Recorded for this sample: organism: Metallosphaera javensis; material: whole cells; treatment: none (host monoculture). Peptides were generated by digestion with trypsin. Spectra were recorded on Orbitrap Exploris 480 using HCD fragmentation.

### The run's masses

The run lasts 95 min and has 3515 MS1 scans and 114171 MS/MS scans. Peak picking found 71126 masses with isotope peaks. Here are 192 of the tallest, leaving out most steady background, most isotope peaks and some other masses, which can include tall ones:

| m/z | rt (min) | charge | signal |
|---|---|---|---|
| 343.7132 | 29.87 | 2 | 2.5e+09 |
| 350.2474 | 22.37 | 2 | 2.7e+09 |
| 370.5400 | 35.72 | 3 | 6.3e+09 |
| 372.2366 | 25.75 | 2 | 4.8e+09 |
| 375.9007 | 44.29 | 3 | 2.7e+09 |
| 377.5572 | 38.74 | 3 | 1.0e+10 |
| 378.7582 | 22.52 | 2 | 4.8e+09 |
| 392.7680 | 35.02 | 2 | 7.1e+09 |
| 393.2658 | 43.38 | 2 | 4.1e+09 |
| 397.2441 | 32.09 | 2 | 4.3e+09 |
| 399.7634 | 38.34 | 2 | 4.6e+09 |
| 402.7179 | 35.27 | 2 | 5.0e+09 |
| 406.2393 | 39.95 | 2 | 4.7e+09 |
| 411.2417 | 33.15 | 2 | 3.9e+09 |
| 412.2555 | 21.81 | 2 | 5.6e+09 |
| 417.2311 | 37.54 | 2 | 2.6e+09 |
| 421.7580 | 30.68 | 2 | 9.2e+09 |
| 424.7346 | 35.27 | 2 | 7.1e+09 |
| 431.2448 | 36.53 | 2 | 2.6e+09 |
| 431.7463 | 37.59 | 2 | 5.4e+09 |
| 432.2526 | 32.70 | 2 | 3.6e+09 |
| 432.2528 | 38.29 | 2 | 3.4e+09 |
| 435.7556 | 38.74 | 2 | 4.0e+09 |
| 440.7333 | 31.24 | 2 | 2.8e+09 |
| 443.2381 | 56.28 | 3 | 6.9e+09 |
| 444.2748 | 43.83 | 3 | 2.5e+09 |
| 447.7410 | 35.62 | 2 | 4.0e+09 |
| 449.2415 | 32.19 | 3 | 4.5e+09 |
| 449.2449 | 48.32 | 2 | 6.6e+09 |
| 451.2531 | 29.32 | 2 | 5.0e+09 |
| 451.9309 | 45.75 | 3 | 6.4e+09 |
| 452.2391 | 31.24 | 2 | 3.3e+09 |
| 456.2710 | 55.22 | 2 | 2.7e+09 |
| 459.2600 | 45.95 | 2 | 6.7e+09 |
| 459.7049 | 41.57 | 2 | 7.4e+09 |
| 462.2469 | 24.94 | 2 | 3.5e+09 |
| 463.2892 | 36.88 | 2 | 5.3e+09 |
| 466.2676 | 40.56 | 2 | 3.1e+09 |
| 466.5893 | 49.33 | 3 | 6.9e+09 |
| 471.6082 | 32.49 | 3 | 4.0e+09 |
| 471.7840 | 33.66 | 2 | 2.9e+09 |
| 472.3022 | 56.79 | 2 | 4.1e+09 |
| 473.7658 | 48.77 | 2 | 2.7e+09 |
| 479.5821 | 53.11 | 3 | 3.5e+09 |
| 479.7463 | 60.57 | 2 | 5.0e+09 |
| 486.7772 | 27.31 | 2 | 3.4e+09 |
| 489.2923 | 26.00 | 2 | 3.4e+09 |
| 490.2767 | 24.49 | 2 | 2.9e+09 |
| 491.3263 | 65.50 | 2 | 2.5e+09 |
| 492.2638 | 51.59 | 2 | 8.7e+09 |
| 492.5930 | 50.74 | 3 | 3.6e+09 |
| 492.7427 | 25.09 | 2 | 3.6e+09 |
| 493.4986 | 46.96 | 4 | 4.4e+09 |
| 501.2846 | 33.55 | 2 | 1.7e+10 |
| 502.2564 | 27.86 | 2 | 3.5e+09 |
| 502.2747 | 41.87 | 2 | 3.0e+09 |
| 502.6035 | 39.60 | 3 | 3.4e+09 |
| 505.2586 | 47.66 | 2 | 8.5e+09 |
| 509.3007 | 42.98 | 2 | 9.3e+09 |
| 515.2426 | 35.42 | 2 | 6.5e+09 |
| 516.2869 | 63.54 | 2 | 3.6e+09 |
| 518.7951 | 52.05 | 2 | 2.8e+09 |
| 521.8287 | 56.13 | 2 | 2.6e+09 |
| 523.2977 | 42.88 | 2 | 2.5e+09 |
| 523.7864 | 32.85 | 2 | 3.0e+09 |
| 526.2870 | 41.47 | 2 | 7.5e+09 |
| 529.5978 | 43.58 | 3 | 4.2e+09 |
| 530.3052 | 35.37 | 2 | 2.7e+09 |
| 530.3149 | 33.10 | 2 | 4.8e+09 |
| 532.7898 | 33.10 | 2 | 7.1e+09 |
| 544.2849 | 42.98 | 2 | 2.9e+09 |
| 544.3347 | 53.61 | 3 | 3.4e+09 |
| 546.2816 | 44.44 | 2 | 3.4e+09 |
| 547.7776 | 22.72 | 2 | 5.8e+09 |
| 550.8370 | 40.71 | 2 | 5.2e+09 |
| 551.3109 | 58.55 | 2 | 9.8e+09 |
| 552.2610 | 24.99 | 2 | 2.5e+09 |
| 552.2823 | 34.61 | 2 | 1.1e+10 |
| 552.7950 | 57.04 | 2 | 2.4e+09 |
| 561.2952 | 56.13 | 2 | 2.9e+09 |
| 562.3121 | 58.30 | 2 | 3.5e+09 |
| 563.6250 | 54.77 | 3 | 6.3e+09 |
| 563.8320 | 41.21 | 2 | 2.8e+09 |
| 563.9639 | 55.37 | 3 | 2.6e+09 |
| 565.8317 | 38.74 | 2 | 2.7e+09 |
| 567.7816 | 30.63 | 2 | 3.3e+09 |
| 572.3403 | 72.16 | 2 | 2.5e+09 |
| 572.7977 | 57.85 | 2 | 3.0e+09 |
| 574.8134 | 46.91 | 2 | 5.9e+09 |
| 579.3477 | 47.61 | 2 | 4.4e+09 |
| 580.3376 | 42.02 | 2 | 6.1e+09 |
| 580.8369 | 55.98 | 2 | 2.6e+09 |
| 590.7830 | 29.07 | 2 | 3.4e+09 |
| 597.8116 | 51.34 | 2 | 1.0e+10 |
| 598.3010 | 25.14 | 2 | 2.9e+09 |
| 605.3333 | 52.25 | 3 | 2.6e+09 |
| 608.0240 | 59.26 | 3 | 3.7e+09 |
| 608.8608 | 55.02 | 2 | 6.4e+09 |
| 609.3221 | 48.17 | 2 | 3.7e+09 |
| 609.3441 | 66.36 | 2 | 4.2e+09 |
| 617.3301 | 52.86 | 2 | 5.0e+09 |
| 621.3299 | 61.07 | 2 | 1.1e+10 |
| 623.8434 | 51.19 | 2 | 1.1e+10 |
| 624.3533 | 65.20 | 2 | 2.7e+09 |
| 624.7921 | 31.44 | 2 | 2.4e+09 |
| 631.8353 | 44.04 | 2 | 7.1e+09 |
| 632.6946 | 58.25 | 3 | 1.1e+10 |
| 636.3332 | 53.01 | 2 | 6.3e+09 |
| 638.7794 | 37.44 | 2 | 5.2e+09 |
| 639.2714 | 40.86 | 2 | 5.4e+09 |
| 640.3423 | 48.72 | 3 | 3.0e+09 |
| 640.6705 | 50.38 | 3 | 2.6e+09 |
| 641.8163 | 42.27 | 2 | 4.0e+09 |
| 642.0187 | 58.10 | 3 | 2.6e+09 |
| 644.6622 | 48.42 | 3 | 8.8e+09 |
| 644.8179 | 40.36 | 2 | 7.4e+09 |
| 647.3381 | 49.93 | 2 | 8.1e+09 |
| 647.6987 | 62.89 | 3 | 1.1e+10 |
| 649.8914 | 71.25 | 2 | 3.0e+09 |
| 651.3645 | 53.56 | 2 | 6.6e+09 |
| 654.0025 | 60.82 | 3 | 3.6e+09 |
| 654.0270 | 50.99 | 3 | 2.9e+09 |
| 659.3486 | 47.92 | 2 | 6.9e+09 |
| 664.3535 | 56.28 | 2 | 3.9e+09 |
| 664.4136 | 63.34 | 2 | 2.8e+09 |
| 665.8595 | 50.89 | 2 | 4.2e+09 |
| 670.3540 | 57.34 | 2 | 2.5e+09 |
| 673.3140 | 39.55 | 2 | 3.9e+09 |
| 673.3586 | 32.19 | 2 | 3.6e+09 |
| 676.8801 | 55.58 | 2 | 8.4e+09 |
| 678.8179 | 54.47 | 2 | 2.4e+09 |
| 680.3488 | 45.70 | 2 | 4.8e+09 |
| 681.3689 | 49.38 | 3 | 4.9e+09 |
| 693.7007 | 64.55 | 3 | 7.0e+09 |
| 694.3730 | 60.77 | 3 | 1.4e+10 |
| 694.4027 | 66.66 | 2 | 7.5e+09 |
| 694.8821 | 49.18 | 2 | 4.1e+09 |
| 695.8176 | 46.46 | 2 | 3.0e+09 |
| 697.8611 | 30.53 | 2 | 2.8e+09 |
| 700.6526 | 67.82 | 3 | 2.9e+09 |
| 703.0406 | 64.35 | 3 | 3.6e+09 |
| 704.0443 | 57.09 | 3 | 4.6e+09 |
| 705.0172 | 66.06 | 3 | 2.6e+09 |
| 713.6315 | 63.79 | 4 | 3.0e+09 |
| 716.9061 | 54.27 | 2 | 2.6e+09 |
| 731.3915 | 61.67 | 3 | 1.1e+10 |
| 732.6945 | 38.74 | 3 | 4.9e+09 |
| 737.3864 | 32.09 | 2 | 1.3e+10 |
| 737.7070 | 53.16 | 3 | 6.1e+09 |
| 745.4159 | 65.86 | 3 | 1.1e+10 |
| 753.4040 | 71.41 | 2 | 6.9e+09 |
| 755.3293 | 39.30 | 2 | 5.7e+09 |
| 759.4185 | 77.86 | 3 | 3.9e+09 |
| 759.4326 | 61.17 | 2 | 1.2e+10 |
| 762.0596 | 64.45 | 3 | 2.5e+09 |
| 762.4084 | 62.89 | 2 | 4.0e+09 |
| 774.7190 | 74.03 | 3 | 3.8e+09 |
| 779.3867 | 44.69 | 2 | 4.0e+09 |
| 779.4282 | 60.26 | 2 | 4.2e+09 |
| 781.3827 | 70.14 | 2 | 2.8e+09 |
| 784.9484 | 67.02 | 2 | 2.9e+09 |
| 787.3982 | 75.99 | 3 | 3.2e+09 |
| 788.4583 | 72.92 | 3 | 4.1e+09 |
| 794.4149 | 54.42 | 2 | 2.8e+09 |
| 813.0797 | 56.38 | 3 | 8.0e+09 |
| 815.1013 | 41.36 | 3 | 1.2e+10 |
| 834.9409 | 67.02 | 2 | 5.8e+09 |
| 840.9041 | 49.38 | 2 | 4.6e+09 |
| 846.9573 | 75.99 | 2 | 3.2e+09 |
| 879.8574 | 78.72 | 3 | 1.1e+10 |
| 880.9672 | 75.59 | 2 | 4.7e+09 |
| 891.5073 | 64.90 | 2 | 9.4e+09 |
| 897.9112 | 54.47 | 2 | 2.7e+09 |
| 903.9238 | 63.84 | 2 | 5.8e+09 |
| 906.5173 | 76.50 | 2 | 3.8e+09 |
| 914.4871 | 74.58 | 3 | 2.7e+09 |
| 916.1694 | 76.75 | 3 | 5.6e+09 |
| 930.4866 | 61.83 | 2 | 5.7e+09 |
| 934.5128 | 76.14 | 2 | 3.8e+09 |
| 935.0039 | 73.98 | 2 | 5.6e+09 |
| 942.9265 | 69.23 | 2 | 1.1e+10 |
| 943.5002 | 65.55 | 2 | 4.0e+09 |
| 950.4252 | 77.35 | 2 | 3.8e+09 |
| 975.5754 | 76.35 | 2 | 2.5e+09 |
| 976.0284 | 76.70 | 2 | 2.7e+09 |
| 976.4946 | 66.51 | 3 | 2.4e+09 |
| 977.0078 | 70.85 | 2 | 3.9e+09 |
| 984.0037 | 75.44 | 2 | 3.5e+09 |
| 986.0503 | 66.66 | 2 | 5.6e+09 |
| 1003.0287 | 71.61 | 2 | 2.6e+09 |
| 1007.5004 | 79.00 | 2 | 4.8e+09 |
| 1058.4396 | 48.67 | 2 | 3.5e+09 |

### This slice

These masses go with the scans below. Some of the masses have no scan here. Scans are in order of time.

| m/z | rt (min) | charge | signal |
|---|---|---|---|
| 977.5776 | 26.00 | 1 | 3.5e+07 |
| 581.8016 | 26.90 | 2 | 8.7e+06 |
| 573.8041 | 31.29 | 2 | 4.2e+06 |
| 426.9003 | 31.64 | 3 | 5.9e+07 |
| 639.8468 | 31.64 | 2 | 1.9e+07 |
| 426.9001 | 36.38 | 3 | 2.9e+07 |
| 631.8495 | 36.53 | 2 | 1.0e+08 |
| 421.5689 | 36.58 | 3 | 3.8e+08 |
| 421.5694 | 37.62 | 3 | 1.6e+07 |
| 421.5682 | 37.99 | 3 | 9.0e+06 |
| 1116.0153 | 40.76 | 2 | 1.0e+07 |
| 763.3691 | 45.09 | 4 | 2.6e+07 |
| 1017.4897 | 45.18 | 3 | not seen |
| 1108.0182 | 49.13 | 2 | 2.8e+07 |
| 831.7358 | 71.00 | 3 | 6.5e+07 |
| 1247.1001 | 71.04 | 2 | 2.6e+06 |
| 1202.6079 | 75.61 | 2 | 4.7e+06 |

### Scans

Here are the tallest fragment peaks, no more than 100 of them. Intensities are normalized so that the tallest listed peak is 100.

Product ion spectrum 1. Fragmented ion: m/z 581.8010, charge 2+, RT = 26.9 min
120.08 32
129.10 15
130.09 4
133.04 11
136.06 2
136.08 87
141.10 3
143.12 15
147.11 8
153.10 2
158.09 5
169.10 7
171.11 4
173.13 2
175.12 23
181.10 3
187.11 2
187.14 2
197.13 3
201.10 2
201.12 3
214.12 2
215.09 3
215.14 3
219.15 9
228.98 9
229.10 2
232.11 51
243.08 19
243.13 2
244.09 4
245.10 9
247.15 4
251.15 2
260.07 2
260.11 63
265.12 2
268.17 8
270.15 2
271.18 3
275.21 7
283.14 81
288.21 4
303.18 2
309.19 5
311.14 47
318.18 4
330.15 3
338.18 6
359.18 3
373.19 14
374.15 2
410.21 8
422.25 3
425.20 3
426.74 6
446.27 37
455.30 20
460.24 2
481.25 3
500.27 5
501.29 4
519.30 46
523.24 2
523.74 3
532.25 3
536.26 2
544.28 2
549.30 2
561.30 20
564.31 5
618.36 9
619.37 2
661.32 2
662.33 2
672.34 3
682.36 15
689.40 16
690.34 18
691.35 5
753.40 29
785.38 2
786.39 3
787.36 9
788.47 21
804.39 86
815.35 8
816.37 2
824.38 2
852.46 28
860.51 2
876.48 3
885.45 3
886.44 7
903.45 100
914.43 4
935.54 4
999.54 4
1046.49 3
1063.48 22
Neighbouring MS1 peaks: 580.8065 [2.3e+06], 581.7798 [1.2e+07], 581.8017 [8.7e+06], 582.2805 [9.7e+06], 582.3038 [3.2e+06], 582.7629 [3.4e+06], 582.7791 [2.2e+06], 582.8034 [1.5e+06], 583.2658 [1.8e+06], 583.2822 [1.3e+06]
Candidates, best first: {"YFVAYPM[+15.9949]KK": 0.99}
Peak identities: 120.08: imm. F, 129.10: y1-H2O, 130.09: y1-NH3, 136.08: imm. Y, 147.11: y1, 275.21: y2, 283.14: a2, 311.14: b2, 318.18: internal-FVA, 373.19: internal-PM[+15.9949]K, 410.21: b3, 422.25: y3, 426.74: y7++, 455.30: y4-CH4SO, 481.25: b4, 500.27: y8++, 519.30: y4, 536.26: internal-YPM[+15.9949]K, 618.36: y5-CH4SO, 682.36: y5, 689.40: y6-CH4SO, 753.40: y6, 852.46: y7, 999.54: y8
Likely interfering peptide: VC[+57.0215]VNEDGTLR [z=2] - 175.12: y1, 260.11: b2, 288.21: y2, 359.18: b3, 446.27: y4, 561.30: y5, 690.34: y6, 804.39: y7, 903.45: y8, 1063.48: y9

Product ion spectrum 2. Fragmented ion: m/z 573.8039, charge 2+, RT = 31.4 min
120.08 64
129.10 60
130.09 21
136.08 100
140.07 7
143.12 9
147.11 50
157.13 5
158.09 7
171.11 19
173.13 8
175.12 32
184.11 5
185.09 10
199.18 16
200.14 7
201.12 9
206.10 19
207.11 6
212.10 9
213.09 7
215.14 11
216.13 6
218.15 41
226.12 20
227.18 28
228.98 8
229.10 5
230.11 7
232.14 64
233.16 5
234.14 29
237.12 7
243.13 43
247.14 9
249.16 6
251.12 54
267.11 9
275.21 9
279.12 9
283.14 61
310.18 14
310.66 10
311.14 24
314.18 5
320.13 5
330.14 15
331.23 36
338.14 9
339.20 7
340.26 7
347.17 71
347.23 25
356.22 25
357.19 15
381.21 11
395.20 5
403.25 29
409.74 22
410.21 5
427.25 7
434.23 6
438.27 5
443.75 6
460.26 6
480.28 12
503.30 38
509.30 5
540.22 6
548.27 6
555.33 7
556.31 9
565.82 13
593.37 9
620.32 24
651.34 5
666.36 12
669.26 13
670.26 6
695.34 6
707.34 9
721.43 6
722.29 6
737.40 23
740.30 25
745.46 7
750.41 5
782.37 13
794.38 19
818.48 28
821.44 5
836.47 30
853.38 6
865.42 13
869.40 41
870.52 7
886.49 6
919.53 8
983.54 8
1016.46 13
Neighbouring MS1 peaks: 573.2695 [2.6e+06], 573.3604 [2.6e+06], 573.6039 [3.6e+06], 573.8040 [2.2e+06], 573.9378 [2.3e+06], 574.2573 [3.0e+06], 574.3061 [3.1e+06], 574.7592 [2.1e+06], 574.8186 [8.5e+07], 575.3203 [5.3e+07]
Compared with scan 1, this peptide measures about 15.99 Da lighter. Recurring here: that scan's b2, b3, y1 and y2. Shifted by that mass: that scan's y4 to 503.30, y5 to 666.36, y6 to 737.40, y7 to 836.47, y8 to 983.54.
Candidates, best first: {"YFVAYPMKK": 0.99}
Peak identities: 120.08: imm. F, 129.10: y1-H2O, 130.09: y1-NH3, 136.08: imm. Y, 147.11: y1, 275.21: y2, 283.14: a2, 311.14: b2, 357.19: internal-PMK, 410.21: b3, 503.30: y4, 666.36: y5, 737.40: y6, 836.47: y7, 983.54: y8

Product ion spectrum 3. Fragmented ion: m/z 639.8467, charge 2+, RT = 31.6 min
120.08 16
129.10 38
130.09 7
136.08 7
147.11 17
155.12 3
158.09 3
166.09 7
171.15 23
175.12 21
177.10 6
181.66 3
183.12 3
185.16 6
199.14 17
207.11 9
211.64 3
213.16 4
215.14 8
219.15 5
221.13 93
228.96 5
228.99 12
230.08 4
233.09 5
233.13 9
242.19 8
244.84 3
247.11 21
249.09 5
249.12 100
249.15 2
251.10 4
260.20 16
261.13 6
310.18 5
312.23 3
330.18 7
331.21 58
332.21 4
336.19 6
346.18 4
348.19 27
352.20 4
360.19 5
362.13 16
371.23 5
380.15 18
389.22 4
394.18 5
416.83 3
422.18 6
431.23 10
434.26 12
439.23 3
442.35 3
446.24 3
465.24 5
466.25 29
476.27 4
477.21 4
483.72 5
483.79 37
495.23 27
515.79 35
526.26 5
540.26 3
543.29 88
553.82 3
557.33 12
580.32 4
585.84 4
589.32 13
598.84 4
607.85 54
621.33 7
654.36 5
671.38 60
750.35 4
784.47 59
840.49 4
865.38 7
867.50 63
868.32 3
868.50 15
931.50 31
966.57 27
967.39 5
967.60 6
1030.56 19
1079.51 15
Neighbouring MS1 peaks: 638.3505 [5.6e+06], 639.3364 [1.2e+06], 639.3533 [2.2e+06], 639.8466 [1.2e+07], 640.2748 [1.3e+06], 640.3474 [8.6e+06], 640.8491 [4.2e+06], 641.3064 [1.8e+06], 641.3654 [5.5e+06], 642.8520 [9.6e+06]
Candidates, best first: {"TFVM[+15.9949]IKPDGVR": 0.99}
Peak identities: 120.08: imm. F, 158.09: y1-NH3, 175.12: y1, 221.13: a2, 233.13: internal-M[+15.9949]I-CO, 242.19: internal-IK, 247.11: internal-VM[+15.9949], 249.12: b2, 261.13: internal-M[+15.9949]I, 330.18: b3-H2O, 331.21: y3, 336.19: y6++, 348.19: b3, 360.19: b6-NH3++, 389.22: internal-M[+15.9949]IK, 394.18: internal-FVM[+15.9949], 431.23: b4-CH4SO, 434.26: y8-CH4SO++, 446.24: y4, 466.25: y8++, 477.21: b4-H2O, 483.79: y9-CH4SO++, 495.23: b4, 515.79: y9++, 526.26: y5-NH3, 543.29: y5, 557.33: y10-CH4SO++, 580.32: y10-H2O++, 589.32: y10++, 607.85: prec-CH4SO++, 654.36: y6-NH3, 671.38: y6, 784.47: y7, 867.50: y8-CH4SO, 931.50: y8, 966.57: y9-CH4SO, 1030.56: y9

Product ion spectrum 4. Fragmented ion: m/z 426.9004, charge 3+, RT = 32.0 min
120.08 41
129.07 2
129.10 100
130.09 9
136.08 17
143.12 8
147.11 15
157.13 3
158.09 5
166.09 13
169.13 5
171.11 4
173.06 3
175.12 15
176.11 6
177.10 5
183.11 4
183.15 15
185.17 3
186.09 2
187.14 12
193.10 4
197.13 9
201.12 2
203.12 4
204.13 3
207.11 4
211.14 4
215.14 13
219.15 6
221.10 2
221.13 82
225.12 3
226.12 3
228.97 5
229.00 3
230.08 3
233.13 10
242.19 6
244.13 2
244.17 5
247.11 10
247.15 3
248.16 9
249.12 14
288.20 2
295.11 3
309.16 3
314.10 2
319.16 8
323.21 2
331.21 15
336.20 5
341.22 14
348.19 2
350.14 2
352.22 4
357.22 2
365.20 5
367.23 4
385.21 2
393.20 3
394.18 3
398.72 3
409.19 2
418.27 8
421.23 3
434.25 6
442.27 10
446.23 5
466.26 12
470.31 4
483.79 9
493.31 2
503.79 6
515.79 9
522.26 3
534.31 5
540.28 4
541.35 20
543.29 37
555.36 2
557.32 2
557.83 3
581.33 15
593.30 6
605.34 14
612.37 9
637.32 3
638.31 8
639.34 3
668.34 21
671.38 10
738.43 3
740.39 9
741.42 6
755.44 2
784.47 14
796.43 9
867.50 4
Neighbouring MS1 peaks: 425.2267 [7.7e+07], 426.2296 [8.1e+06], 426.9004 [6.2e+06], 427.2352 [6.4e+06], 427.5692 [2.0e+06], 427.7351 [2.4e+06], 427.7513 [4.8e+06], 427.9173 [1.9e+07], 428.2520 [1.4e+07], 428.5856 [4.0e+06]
The same neutral mass as scan 3, at another charge and at about the same time. Recurring here: scan 3's y3, y4, y5, y6, y6++, y7, y8++ and y9++.
Candidates, best first: {"TFVM[+15.9949]IKPDGVR": 0.99}
Peak identities: 120.08: imm. F, 158.09: y1-NH3, 175.12: y1, 221.13: a2, 249.12: b2, 331.21: y3, 336.20: y6++, 348.19: b3, 394.18: internal-FVM[+15.9949], 421.23: prec-NH3+++, 434.25: y8-CH4SO++, 446.23: y4, 466.26: y8++, 483.79: y9-CH4SO++, 515.79: y9++, 543.29: y5, 671.38: y6, 784.47: y7

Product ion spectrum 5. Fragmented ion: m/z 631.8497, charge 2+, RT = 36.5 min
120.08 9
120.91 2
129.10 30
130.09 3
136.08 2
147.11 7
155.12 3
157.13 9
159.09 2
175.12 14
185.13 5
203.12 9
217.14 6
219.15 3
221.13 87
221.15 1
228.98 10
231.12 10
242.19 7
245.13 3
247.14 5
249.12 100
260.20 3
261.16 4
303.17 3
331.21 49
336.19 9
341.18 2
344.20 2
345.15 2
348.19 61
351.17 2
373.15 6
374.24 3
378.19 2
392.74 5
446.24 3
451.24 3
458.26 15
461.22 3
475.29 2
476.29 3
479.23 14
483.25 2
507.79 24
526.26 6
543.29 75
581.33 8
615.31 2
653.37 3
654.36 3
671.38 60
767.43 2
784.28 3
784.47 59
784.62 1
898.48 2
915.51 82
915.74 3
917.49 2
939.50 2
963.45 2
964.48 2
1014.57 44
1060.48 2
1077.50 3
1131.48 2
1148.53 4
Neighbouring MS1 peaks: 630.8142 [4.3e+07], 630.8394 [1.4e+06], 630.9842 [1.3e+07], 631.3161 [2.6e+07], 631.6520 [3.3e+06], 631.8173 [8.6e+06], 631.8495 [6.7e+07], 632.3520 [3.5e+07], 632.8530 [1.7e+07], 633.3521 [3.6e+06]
Relative to scan 3, the neutral mass is about 15.99 Da lighter. Recurring here: scan 3's b3, y1, y3, y4, y5, y6, y6++ and y7. Moved by the same mass, divided by the ion's charge: that scan's b4 to 479.23, y8 to 915.51, y8++ to 458.26, y9 to 1014.57, y9++ to 507.79.
Candidates, best first: {"TFVMIKPDGVR": 0.99}
Peak identities: 120.08: imm. F, 175.12: y1, 217.14: internal-MI-CO, 219.15: internal-FV-CO, 221.13: a2, 231.12: b2-H2O, 242.19: internal-IK, 245.13: internal-MI, 247.14: internal-FV, 249.12: b2, 331.21: y3, 336.19: y6++, 341.18: internal-KPD, 344.20: internal-VMI, 348.19: b3, 378.19: internal-FVM, 392.74: y7++, 446.24: y4, 451.24: a4, 458.26: y8++, 461.22: b4-H2O, 479.23: b4, 507.79: y9++, 526.26: y5-NH3, 543.29: y5, 581.33: y10++, 654.36: y6-NH3, 671.38: y6, 784.47: y7, 898.48: y8-NH3, 915.51: y8, 1014.57: y9

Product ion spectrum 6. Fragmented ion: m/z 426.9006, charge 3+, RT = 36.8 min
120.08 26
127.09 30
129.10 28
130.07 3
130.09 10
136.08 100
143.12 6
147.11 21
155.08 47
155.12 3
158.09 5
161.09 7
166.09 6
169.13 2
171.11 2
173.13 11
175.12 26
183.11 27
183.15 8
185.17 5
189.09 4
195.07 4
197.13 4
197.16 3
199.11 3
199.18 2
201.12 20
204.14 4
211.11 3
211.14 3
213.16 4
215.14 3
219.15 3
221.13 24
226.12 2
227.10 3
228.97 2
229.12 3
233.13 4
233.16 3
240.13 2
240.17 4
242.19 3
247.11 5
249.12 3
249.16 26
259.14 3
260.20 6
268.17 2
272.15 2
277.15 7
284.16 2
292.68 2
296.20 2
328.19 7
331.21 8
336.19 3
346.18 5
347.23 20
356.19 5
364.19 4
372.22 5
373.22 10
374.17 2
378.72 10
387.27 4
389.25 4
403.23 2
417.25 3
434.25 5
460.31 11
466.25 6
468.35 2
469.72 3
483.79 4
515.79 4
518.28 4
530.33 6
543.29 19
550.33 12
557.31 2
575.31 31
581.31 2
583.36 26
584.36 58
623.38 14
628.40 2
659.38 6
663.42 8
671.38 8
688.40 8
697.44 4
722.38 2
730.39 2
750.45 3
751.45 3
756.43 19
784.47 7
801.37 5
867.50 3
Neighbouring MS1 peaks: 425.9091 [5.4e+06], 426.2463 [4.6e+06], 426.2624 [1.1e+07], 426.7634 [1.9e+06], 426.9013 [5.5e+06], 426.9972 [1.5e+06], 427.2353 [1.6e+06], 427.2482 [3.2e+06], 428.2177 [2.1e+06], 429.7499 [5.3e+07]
The same precursor as scan 4, but 5 min later. Shared peaks include that scan's y1, y3, y5, y6, y6++, y7, y8++ and y9++.
Candidates, best first: {"TFVM[+15.9949]IKPDGVR": 0.99}
Peak identities: 120.08: imm. F, 158.09: y1-NH3, 175.12: y1, 221.13: a2, 249.12: b2, 272.15: y5++, 331.21: y3, 336.19: y6++, 434.25: y8-CH4SO++, 466.25: y8++, 483.79: y9-CH4SO++, 515.79: y9++, 543.29: y5, 671.38: y6, 784.47: y7, 867.50: y8-CH4SO

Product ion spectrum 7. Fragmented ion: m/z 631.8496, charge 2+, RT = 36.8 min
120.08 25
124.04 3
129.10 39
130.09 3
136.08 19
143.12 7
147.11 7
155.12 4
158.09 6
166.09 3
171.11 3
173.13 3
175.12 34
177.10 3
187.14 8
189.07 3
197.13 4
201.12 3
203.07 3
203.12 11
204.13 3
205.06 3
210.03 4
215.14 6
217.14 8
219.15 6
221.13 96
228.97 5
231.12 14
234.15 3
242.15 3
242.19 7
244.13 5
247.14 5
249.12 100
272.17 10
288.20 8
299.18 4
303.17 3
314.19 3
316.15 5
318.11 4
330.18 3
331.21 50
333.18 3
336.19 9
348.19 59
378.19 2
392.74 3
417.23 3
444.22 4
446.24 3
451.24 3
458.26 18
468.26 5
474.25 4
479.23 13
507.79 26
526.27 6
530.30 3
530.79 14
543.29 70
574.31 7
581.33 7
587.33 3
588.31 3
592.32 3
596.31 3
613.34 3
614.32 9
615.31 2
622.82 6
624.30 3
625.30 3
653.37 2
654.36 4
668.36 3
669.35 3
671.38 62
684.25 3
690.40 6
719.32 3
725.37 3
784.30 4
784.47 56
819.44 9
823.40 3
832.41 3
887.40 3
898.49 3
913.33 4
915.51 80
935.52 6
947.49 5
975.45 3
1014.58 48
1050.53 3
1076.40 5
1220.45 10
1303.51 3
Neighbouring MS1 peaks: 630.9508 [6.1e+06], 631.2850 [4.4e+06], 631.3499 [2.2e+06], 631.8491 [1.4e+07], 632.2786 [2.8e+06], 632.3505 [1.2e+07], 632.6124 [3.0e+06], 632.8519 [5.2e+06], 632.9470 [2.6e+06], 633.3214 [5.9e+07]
The same precursor as scan 5 and at about the same time. Recurring here: that scan's y6++, y7, y7++, y8, y8++, y9, y9++ and y10++.
Candidates, best first: {"TFVMIKPDGVR": 0.99}
Peak identities: 120.08: imm. F, 158.09: y1-NH3, 175.12: y1, 203.12: internal-VM-CO, 219.15: internal-FV-CO, 221.13: a2, 231.12: internal-VM, 242.19: internal-IK, 247.14: internal-FV, 249.12: b2, 330.18: b3-H2O, 331.21: y3, 336.19: y6++, 348.19: b3, 378.19: internal-FVM, 392.74: y7++, 446.24: y4, 451.24: a4, 458.26: y8++, 479.23: b4, 507.79: y9++, 526.27: y5-NH3, 543.29: y5, 581.33: y10++, 592.32: b5, 653.37: y6-H2O, 654.36: y6-NH3, 671.38: y6, 784.47: y7, 915.51: y8, 1014.58: y9

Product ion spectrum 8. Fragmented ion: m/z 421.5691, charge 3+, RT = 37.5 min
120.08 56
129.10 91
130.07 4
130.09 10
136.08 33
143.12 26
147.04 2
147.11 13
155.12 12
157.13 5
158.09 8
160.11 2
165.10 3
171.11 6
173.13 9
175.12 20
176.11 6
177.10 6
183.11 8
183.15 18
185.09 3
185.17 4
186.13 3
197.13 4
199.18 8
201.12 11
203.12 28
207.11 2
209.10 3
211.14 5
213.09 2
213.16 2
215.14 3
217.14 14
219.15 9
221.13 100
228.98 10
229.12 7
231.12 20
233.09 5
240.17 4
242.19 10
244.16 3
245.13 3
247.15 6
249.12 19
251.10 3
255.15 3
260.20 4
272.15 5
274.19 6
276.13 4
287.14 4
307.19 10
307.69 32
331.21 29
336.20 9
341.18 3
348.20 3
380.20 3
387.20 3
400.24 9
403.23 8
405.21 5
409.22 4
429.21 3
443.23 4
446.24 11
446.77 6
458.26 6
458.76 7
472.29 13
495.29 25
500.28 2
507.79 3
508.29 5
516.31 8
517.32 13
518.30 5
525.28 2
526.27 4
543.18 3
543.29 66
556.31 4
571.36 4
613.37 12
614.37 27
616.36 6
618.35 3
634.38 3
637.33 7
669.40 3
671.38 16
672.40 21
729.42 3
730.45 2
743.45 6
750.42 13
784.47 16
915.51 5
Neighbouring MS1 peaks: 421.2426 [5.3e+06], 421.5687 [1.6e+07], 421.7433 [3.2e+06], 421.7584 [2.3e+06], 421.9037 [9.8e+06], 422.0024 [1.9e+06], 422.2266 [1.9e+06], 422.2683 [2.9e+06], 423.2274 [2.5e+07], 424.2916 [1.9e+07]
Same neutral mass as scan 5, in a different charge state. The peaks in common include that scan's y4, y5, y6, y6++, y7, y8, y8++ and y9++.
Candidates, best first: {"TFVMIKPDGVR": 0.99}
Peak identities: 120.08: imm. F, 158.09: y1-NH3, 175.12: y1, 221.13: a2, 231.12: b2-H2O, 249.12: b2, 272.15: y5++, 274.19: y2, 331.21: y3, 336.20: y6++, 341.18: internal-KPD, 348.20: b3, 429.21: y4-NH3, 446.24: y4, 458.26: y8++, 458.76: y8++ 13C, 507.79: y9++, 525.28: y5-H2O, 526.27: y5-NH3, 543.29: y5, 671.38: y6, 784.47: y7, 915.51: y8

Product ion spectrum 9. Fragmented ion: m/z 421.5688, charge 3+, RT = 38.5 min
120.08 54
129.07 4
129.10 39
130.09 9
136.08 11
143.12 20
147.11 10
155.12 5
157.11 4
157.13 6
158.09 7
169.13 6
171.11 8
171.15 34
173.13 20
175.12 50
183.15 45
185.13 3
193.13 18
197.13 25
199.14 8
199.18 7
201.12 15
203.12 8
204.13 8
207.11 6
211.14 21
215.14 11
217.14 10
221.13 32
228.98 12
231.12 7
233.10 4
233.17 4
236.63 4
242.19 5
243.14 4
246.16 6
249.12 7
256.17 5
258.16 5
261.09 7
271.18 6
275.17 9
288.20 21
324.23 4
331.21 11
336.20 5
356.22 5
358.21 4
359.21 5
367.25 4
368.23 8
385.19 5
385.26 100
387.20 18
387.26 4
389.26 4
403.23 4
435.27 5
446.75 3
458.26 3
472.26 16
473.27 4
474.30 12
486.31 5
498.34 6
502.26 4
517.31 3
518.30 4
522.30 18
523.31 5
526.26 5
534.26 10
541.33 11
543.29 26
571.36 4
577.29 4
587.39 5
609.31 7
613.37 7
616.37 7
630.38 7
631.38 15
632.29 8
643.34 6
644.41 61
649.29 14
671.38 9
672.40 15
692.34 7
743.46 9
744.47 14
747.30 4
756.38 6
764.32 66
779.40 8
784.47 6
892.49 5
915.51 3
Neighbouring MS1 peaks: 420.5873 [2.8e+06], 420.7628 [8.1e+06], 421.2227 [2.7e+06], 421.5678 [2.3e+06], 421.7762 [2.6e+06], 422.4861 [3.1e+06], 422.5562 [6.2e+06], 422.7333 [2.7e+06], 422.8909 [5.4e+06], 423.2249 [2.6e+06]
The same neutral mass as scan 7, at another charge, but 2 min later. The peaks in common include that scan's y1, y3, y5, y6, y6++, y7, y8 and y8++.
Candidates, best first: {"TFVMIKPDGVR": 0.99}
Peak identities: 120.08: imm. F, 157.11: y1-H2O, 158.09: y1-NH3, 175.12: y1, 221.13: a2, 231.12: b2-H2O, 249.12: b2, 331.21: y3, 336.20: y6++, 458.26: y8++, 526.26: y5-NH3, 543.29: y5, 671.38: y6, 784.47: y7, 915.51: y8

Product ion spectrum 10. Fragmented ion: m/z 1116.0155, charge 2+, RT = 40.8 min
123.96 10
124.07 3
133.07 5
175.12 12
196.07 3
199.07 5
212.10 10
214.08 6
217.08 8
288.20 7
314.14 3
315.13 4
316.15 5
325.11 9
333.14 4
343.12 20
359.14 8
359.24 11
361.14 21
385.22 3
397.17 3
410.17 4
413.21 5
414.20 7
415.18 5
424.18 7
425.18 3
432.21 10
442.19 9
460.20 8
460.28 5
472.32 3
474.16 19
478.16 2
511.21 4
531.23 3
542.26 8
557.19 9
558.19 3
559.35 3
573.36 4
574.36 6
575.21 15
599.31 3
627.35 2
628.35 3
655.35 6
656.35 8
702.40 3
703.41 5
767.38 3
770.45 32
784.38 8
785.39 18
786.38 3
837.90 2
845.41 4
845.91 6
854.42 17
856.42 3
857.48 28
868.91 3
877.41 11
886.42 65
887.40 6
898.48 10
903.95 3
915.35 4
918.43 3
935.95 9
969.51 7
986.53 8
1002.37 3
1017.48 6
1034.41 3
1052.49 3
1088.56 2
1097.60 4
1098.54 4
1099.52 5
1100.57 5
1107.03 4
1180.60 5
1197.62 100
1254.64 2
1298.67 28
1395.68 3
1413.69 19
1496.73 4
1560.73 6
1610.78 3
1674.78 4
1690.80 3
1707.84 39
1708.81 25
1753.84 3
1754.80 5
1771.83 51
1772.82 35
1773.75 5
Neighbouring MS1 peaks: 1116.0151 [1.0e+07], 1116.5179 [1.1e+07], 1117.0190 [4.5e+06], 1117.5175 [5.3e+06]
Candidates, best first: {"GSSEVPNM[+15.9949]DTPNESPNSLALR": 0.99}
Peak identities: 175.12: y1, 199.07: internal-SE-H2O, 212.10: internal-PN, 214.08: b3-H2O, 217.08: internal-SE, 288.20: y2, 316.15: internal-SEV, 333.14: a4, 343.12: b4-H2O, 359.14: internal-PNM[+15.9949], 359.24: y3, 361.14: b4, 432.21: a5, 442.19: b5-H2O, 460.20: b5, 472.32: y4, 474.16: internal-PNM[+15.9949]D, 478.16: internal-NM[+15.9949]DT, 559.35: y5, 575.21: internal-PNM[+15.9949]DT, 599.31: y11++, 770.45: y7, 837.90: y15++, 854.42: y16-CH4SO++, 857.48: y8, 877.41: y16-H2O++, 886.42: y16++, 903.95: y17-CH4SO++, 915.35: b9-H2O, 935.95: y17++, 969.51: y9-NH3, 986.53: y9, 1034.41: b10, 1100.57: y10, 1180.60: y11-NH3, 1197.62: y11, 1298.67: y12, 1395.68: y13-H2O, 1413.69: y13, 1496.73: y14-CH4SO, 1560.73: y14, 1610.78: y15-CH4SO, 1674.78: y15, 1707.84: y16-CH4SO, 1754.80: y16-NH3, 1771.83: y16

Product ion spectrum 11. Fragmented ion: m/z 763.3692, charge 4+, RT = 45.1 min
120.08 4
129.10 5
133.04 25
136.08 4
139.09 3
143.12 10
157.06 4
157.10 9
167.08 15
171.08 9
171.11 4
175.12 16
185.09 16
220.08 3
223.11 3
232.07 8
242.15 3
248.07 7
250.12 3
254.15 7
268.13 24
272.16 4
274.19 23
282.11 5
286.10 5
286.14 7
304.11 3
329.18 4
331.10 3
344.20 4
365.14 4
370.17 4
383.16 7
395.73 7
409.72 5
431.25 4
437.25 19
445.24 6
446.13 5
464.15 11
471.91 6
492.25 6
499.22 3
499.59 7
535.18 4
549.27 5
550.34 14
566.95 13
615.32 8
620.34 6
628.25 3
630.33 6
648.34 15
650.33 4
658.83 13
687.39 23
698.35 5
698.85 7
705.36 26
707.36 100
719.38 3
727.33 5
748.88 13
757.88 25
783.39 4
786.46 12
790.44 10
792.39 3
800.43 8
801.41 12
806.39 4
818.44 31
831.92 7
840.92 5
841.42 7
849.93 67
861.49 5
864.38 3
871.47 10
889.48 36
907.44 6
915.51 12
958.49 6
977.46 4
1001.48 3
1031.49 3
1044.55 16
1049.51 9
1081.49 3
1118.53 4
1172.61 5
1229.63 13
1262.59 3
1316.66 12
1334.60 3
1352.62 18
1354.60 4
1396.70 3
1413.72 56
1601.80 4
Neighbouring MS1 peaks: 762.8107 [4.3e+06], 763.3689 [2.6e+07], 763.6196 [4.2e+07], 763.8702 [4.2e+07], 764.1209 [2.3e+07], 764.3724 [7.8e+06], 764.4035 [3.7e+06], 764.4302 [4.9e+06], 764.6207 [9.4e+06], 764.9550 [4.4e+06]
Candidates, best first: {"EK[+14.0157]GYGVGLAC[+57.0215]STDPSTPSGQEEVHLYVR": 0.65, "E[+14.0157]KGYGVGLAC[+57.0215]STDPSTPSGQEEVHLYVR": 0.20}
Peak identities for the leading candidate: 129.10: internal-GV-CO, 133.04: imm. C(cam), 136.08: imm. Y, 143.12: internal-GL-CO, 157.10: internal-GV, 167.08: internal-PS-H2O, 171.11: internal-GL, 175.12: y1, 185.09: internal-PS, 220.08: internal-C[+57.0215]S-CO, 232.07: internal-AC[+57.0215], 242.15: internal-GLA, 248.07: internal-C[+57.0215]S, 254.15: b2-H2O, 268.13: internal-PST-H2O, 272.16: b2, 274.19: y2, 286.10: internal-STD-H2O, 286.14: internal-PST, 304.11: internal-STD, 329.18: b3, 344.20: y5++, 370.17: internal-PSGQ, 409.72: b8++, 437.25: y3, 445.24: b9++, 464.15: internal-C[+57.0215]STD, 471.91: y12+++, 492.25: b4, 549.27: b5, 566.95: y15+++, 615.32: y10++, 620.34: a6, 630.33: b6-H2O, 648.34: b6, 658.83: y11++, 687.39: y5, 698.35: y12-H2O++, 698.85: y12-NH3++, 705.36: b7, 707.36: y12++, 748.88: y13-H2O++, 757.88: y13++, 786.46: y6, 790.44: a8, 792.39: y14-H2O++, 800.43: b8-H2O, 801.41: y14++, 818.44: b8, 840.92: y15-H2O++, 841.42: y15-NH3++, 849.93: y15++, 871.47: b9-H2O, 889.48: b9, 907.44: y16++, 915.51: y7, 1001.48: y18++, 1031.49: b10-H2O, 1044.55: y8, 1049.51: b10, 1081.49: y19++, 1118.53: b11-H2O, 1172.61: y9, 1229.63: y10, 1316.66: y11, 1334.60: b13-H2O, 1352.62: b13, 1396.70: y12-NH3, 1413.72: y12, 1601.80: y14

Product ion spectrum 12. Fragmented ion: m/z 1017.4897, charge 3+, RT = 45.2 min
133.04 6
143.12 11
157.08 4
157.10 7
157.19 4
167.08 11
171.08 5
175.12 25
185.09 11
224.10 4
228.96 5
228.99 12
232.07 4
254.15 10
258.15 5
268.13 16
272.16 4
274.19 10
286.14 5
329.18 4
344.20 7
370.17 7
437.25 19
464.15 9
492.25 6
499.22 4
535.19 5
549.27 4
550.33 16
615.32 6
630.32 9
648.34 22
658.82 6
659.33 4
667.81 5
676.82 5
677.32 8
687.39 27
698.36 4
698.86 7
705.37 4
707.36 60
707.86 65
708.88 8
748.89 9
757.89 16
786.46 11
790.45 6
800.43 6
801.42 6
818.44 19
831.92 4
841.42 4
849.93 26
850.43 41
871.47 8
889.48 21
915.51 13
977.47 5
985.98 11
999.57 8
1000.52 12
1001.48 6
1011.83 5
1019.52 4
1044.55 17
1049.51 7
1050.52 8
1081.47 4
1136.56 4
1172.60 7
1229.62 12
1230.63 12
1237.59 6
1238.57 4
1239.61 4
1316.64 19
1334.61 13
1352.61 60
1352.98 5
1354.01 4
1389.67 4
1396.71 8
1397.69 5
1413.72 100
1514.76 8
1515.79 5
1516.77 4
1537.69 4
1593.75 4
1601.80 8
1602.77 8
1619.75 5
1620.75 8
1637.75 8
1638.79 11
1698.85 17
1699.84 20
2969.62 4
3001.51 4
Candidates, best first: {"EK[+14.0157]GYGVGLAC[+57.0215]STDPSTPSGQEEVHLYVR": 0.65, "E[+14.0157]KGYGVGLAC[+57.0215]STDPSTPSGQEEVHLYVR": 0.20}
Peak identities for the leading candidate: 133.04: imm. C(cam), 157.10: internal-GV, 167.08: internal-PS-H2O, 175.12: y1, 185.09: internal-PS, 232.07: internal-AC[+57.0215], 254.15: b2-H2O, 268.13: internal-PST-H2O, 272.16: b2, 274.19: y2, 286.14: internal-PST, 329.18: b3, 344.20: y5++, 370.17: internal-PSGQ, 437.25: y3, 464.15: internal-C[+57.0215]STD, 492.25: b4, 499.22: internal-PSGQE, 549.27: b5, 550.33: y4, 615.32: y10++, 630.32: b6-H2O, 648.34: b6, 667.81: b13-H2O++, 676.82: b13++, 687.39: y5, 698.36: y12-H2O++, 698.86: y12-NH3++, 707.36: y12++, 707.86: y12++ 13C, 748.89: y13-H2O++, 757.89: y13++, 786.46: y6, 790.45: a8, 800.43: b8-H2O, 801.42: b8-NH3, 818.44: b8, 841.42: y15-NH3++, 849.93: y15++, 850.43: y15++ 13C, 871.47: b9-H2O, 889.48: b9, 915.51: y7, 1001.48: y18++, 1011.83: prec-NH3+++, 1044.55: y8, 1049.51: b10, 1050.52: b10 13C, 1172.60: y9, 1229.62: y10, 1230.63: y10 13C, 1237.59: b12, 1334.61: b13-H2O, 1352.61: b13, 1396.71: y12-NH3, 1413.72: y12, 1514.76: y13, 1601.80: y14, 1619.75: b16-H2O, 1620.75: b16-H2O 13C, 1637.75: b16, 1698.85: y15

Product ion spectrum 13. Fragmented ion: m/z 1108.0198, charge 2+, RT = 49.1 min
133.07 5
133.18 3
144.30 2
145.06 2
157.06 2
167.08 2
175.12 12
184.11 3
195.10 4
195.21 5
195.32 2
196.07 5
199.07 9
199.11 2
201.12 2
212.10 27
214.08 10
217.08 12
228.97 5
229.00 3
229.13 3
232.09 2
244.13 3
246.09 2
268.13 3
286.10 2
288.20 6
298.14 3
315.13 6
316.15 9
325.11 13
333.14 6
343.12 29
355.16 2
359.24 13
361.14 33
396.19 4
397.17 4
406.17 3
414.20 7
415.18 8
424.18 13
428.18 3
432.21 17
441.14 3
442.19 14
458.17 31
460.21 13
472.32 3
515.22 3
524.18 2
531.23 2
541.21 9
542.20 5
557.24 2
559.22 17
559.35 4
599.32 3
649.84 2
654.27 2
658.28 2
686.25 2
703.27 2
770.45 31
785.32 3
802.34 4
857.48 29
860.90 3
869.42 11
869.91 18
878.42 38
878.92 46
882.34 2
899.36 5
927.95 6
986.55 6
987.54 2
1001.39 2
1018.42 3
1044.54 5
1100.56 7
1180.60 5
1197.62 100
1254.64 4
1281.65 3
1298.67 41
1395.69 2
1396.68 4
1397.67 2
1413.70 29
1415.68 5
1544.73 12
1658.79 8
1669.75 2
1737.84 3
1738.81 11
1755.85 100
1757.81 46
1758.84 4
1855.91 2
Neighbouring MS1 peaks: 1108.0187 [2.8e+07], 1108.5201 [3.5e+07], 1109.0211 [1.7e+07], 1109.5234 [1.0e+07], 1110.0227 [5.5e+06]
Against scan 10, this peptide measures about 15.99 Da lighter. The peaks in common include scan 10's y5, y7, y8, y10, y11, y11++, y12 and y13. Shifted by that mass, divided by the ion's charge: that scan's b10 to 1018.42, y14 to 1544.73, y15 to 1658.79, y16 to 1755.85, y16++ to 878.42.
Candidates, best first: {"GSSEVPNMDTPNESPNSLALR": 0.99}
Peak identities: 145.06: b2, 175.12: y1, 184.11: internal-PN-CO, 199.07: internal-SE-H2O, 199.11: internal-TP, 201.12: internal-SL, 212.10: internal-PN, 214.08: b3-H2O, 217.08: internal-SE, 232.09: b3, 246.09: internal-NM, 288.20: y2, 298.14: internal-SEV-H2O, 316.15: internal-SEV, 333.14: a4, 343.12: b4-H2O, 359.24: y3, 361.14: b4, 428.18: internal-DTPN, 432.21: a5, 442.19: b5-H2O, 458.17: internal-PNMD, 460.21: b5, 472.32: y4, 559.22: internal-PNMDT, 559.35: y5, 599.32: y11++, 649.84: y12++, 654.27: b7-NH3, 770.45: y7, 785.32: b8-NH3, 802.34: b8, 857.48: y8, 869.42: y16-H2O++, 869.91: y16-NH3++, 878.42: y16++, 878.92: y16++ 13C, 899.36: b9-H2O, 927.95: y17++, 1001.39: b10-NH3, 1018.42: b10, 1100.56: y10, 1180.60: y11-NH3, 1197.62: y11, 1281.65: y12-NH3, 1298.67: y12, 1395.69: y13-H2O, 1396.68: y13-NH3, 1413.70: y13, 1544.73: y14, 1658.79: y15, 1737.84: y16-H2O, 1738.81: y16-NH3, 1755.85: y16

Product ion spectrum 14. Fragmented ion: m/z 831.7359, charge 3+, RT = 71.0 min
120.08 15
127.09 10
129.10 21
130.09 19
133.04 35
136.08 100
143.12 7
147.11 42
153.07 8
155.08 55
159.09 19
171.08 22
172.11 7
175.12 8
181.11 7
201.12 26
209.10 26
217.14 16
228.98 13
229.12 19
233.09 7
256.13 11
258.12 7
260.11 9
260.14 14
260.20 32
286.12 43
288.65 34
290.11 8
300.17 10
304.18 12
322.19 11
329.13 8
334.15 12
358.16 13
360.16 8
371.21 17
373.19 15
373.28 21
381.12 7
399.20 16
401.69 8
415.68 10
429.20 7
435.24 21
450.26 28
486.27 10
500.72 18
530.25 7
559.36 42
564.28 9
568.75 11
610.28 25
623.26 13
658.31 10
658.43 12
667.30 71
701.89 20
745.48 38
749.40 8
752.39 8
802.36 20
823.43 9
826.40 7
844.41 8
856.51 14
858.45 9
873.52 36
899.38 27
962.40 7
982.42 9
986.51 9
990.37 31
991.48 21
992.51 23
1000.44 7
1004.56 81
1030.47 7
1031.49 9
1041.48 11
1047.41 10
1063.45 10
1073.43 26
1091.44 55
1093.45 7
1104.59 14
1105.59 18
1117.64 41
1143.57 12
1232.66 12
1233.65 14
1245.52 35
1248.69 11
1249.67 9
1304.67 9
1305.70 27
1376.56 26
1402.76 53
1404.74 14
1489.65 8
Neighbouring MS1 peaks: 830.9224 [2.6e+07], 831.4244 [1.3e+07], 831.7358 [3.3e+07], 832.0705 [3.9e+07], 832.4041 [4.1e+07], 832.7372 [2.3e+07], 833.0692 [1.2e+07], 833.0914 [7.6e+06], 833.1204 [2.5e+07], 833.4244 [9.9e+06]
Candidates, best first: {"HALQC[+57.0215]GYC[+57.0215]TPGMIMQSVWLLK": 0.99}
Peak identities: 127.09: internal-PG-CO, 129.10: y1-H2O, 130.09: y1-NH3, 133.04: imm. C(cam), 136.08: imm. Y, 147.11: y1, 155.08: internal-PG, 159.09: imm. W, 181.11: a2, 209.10: b2, 256.13: internal-TPG, 260.11: internal-MQ, 260.20: y2, 286.12: internal-PGM, 300.17: internal-WL, 304.18: b3-H2O, 322.19: b3, 334.15: b6++, 373.19: internal-IMQ, 373.28: y3, 381.12: internal-C[+57.0215]GY, 415.68: b7++, 486.27: internal-SVWL, 530.25: internal-PGMIM, 559.36: y4, 610.28: b5, 623.26: b11++, 658.43: y5, 667.30: b6, 701.89: y12++, 823.43: y14-H2O++, 873.52: y7, 1004.56: y8, 1063.45: a9, 1073.43: b9-H2O, 1091.44: b9, 1117.64: y9, 1245.52: b11, 1248.69: y10, 1305.70: y11, 1376.56: b12, 1402.76: y12, 1489.65: b13

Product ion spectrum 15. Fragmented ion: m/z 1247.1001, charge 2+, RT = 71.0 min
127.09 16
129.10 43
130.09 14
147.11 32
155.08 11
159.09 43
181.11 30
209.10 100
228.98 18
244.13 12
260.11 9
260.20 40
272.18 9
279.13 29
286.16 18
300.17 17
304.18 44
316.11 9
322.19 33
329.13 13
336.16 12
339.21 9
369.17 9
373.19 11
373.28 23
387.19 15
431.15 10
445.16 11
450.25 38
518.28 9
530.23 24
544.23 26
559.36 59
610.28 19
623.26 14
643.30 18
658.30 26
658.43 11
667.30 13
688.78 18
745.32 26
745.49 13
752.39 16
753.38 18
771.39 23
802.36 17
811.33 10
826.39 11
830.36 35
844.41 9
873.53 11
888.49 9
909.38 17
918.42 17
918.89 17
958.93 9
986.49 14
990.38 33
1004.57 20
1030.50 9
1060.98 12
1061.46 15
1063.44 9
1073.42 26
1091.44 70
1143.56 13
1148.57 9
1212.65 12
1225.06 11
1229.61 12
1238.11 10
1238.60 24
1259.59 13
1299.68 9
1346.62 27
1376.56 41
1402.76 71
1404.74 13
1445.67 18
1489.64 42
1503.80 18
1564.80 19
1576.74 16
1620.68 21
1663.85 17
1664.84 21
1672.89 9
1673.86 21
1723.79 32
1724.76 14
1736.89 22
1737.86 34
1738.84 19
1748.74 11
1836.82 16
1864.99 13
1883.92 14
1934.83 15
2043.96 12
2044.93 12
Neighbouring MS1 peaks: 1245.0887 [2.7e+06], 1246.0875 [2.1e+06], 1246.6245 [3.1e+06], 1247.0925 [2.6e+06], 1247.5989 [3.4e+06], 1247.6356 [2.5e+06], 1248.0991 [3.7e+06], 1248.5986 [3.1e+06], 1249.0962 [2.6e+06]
Same neutral mass as scan 14, in a different charge state and at about the same time. Recurring here: that scan's b13, y1, y2, y3, y4, y5, y8 and y12.
Candidates, best first: {"HALQC[+57.0215]GYC[+57.0215]TPGMIMQSVWLLK": 0.99}
Peak identities: 127.09: internal-PG-CO, 129.10: y1-H2O, 130.09: y1-NH3, 147.11: y1, 155.08: internal-PG, 159.09: imm. W, 181.11: a2, 209.10: b2, 260.11: internal-MQ, 260.20: y2, 272.18: internal-WL-CO, 286.16: internal-VW, 300.17: internal-WL, 304.18: b3-H2O, 322.19: b3, 373.19: internal-IMQ, 373.28: y3, 450.25: b4, 559.36: y4, 610.28: b5, 623.26: b11++, 658.30: internal-PGMIMQ, 658.43: y5, 667.30: b6, 688.78: b12++, 745.32: b13++, 802.36: a7, 830.36: b7, 909.38: b16-H2O++, 958.93: b17-H2O++, 990.38: b8, 1004.57: y8, 1063.44: a9, 1073.42: b9-H2O, 1091.44: b9, 1238.11: prec-H2O++, 1238.60: prec-NH3++, 1376.56: b12, 1402.76: y12, 1489.64: b13, 1503.80: y13, 1620.68: b14, 1663.85: y14, 1664.84: y14 13C, 1748.74: b15, 1883.92: y16, 1934.83: b17, 2043.96: y17

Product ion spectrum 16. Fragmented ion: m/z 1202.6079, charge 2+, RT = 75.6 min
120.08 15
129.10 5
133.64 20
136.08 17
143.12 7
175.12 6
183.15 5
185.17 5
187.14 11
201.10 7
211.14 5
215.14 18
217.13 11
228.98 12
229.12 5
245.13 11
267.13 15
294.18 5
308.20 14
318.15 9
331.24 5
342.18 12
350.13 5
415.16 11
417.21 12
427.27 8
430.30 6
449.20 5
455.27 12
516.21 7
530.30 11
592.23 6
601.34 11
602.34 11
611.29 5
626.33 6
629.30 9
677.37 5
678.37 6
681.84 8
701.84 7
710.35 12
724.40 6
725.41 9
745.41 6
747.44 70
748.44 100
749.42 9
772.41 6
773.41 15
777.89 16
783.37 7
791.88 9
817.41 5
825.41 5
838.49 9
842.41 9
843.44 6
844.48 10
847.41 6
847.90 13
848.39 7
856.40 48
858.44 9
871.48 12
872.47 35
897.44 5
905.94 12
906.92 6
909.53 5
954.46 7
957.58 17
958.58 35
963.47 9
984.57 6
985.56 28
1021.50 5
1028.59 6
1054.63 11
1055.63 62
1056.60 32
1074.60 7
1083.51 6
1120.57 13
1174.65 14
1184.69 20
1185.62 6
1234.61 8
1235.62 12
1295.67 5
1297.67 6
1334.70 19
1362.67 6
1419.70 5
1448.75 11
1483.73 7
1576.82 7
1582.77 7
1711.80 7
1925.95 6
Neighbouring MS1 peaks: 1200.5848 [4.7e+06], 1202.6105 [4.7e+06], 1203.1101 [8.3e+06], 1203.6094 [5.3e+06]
Candidates, best first: {"LTPMGETLSK[+14.0157]YVNQGYEVITF": 0.70}
Peak identities: 120.08: imm. F, 136.08: imm. Y, 187.14: a2, 215.14: b2, 267.13: y2, 294.18: b3-H2O, 611.29: b6-H2O, 629.30: b6, 772.41: y13-H2O++, 817.41: b15++, 825.41: b8-H2O, 843.44: b8, 954.46: b17-H2O++, 963.47: b17++, 1235.62: b11, 1334.70: b12, 1448.75: b13, 1576.82: b14, 1925.95: b17

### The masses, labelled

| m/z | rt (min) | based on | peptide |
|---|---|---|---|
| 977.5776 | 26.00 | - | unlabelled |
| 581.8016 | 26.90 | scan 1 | YFVAYPM[+15.9949]KK |
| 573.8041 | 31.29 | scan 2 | YFVAYPMKK |
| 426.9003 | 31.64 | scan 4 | TFVM[+15.9949]IKPDGVR |
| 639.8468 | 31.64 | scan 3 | TFVM[+15.9949]IKPDGVR |
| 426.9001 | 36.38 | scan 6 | TFVM[+15.9949]IKPDGVR |
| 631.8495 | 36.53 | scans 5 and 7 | TFVMIKPDGVR |
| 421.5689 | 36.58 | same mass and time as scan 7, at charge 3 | TFVMIKPDGVR |
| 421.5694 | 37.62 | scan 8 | TFVMIKPDGVR |
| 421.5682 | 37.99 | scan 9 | TFVMIKPDGVR |
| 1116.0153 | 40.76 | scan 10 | GSSEVPNM[+15.9949]DTPNESPNSLALR |
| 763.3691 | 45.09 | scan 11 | EK[+14.0157]GYGVGLAC[+57.0215]STDPSTPSGQEEVHLYVR (site uncertain) |
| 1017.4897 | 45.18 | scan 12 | EK[+14.0157]GYGVGLAC[+57.0215]STDPSTPSGQEEVHLYVR (site uncertain) |
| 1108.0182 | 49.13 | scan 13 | GSSEVPNMDTPNESPNSLALR |
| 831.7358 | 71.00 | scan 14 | HALQC[+57.0215]GYC[+57.0215]TPGMIMQSVWLLK |
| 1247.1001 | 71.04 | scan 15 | HALQC[+57.0215]GYC[+57.0215]TPGMIMQSVWLLK |
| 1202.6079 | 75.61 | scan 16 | LTPMGETLSK[+14.0157]YVNQGYEVITF (uncertain) |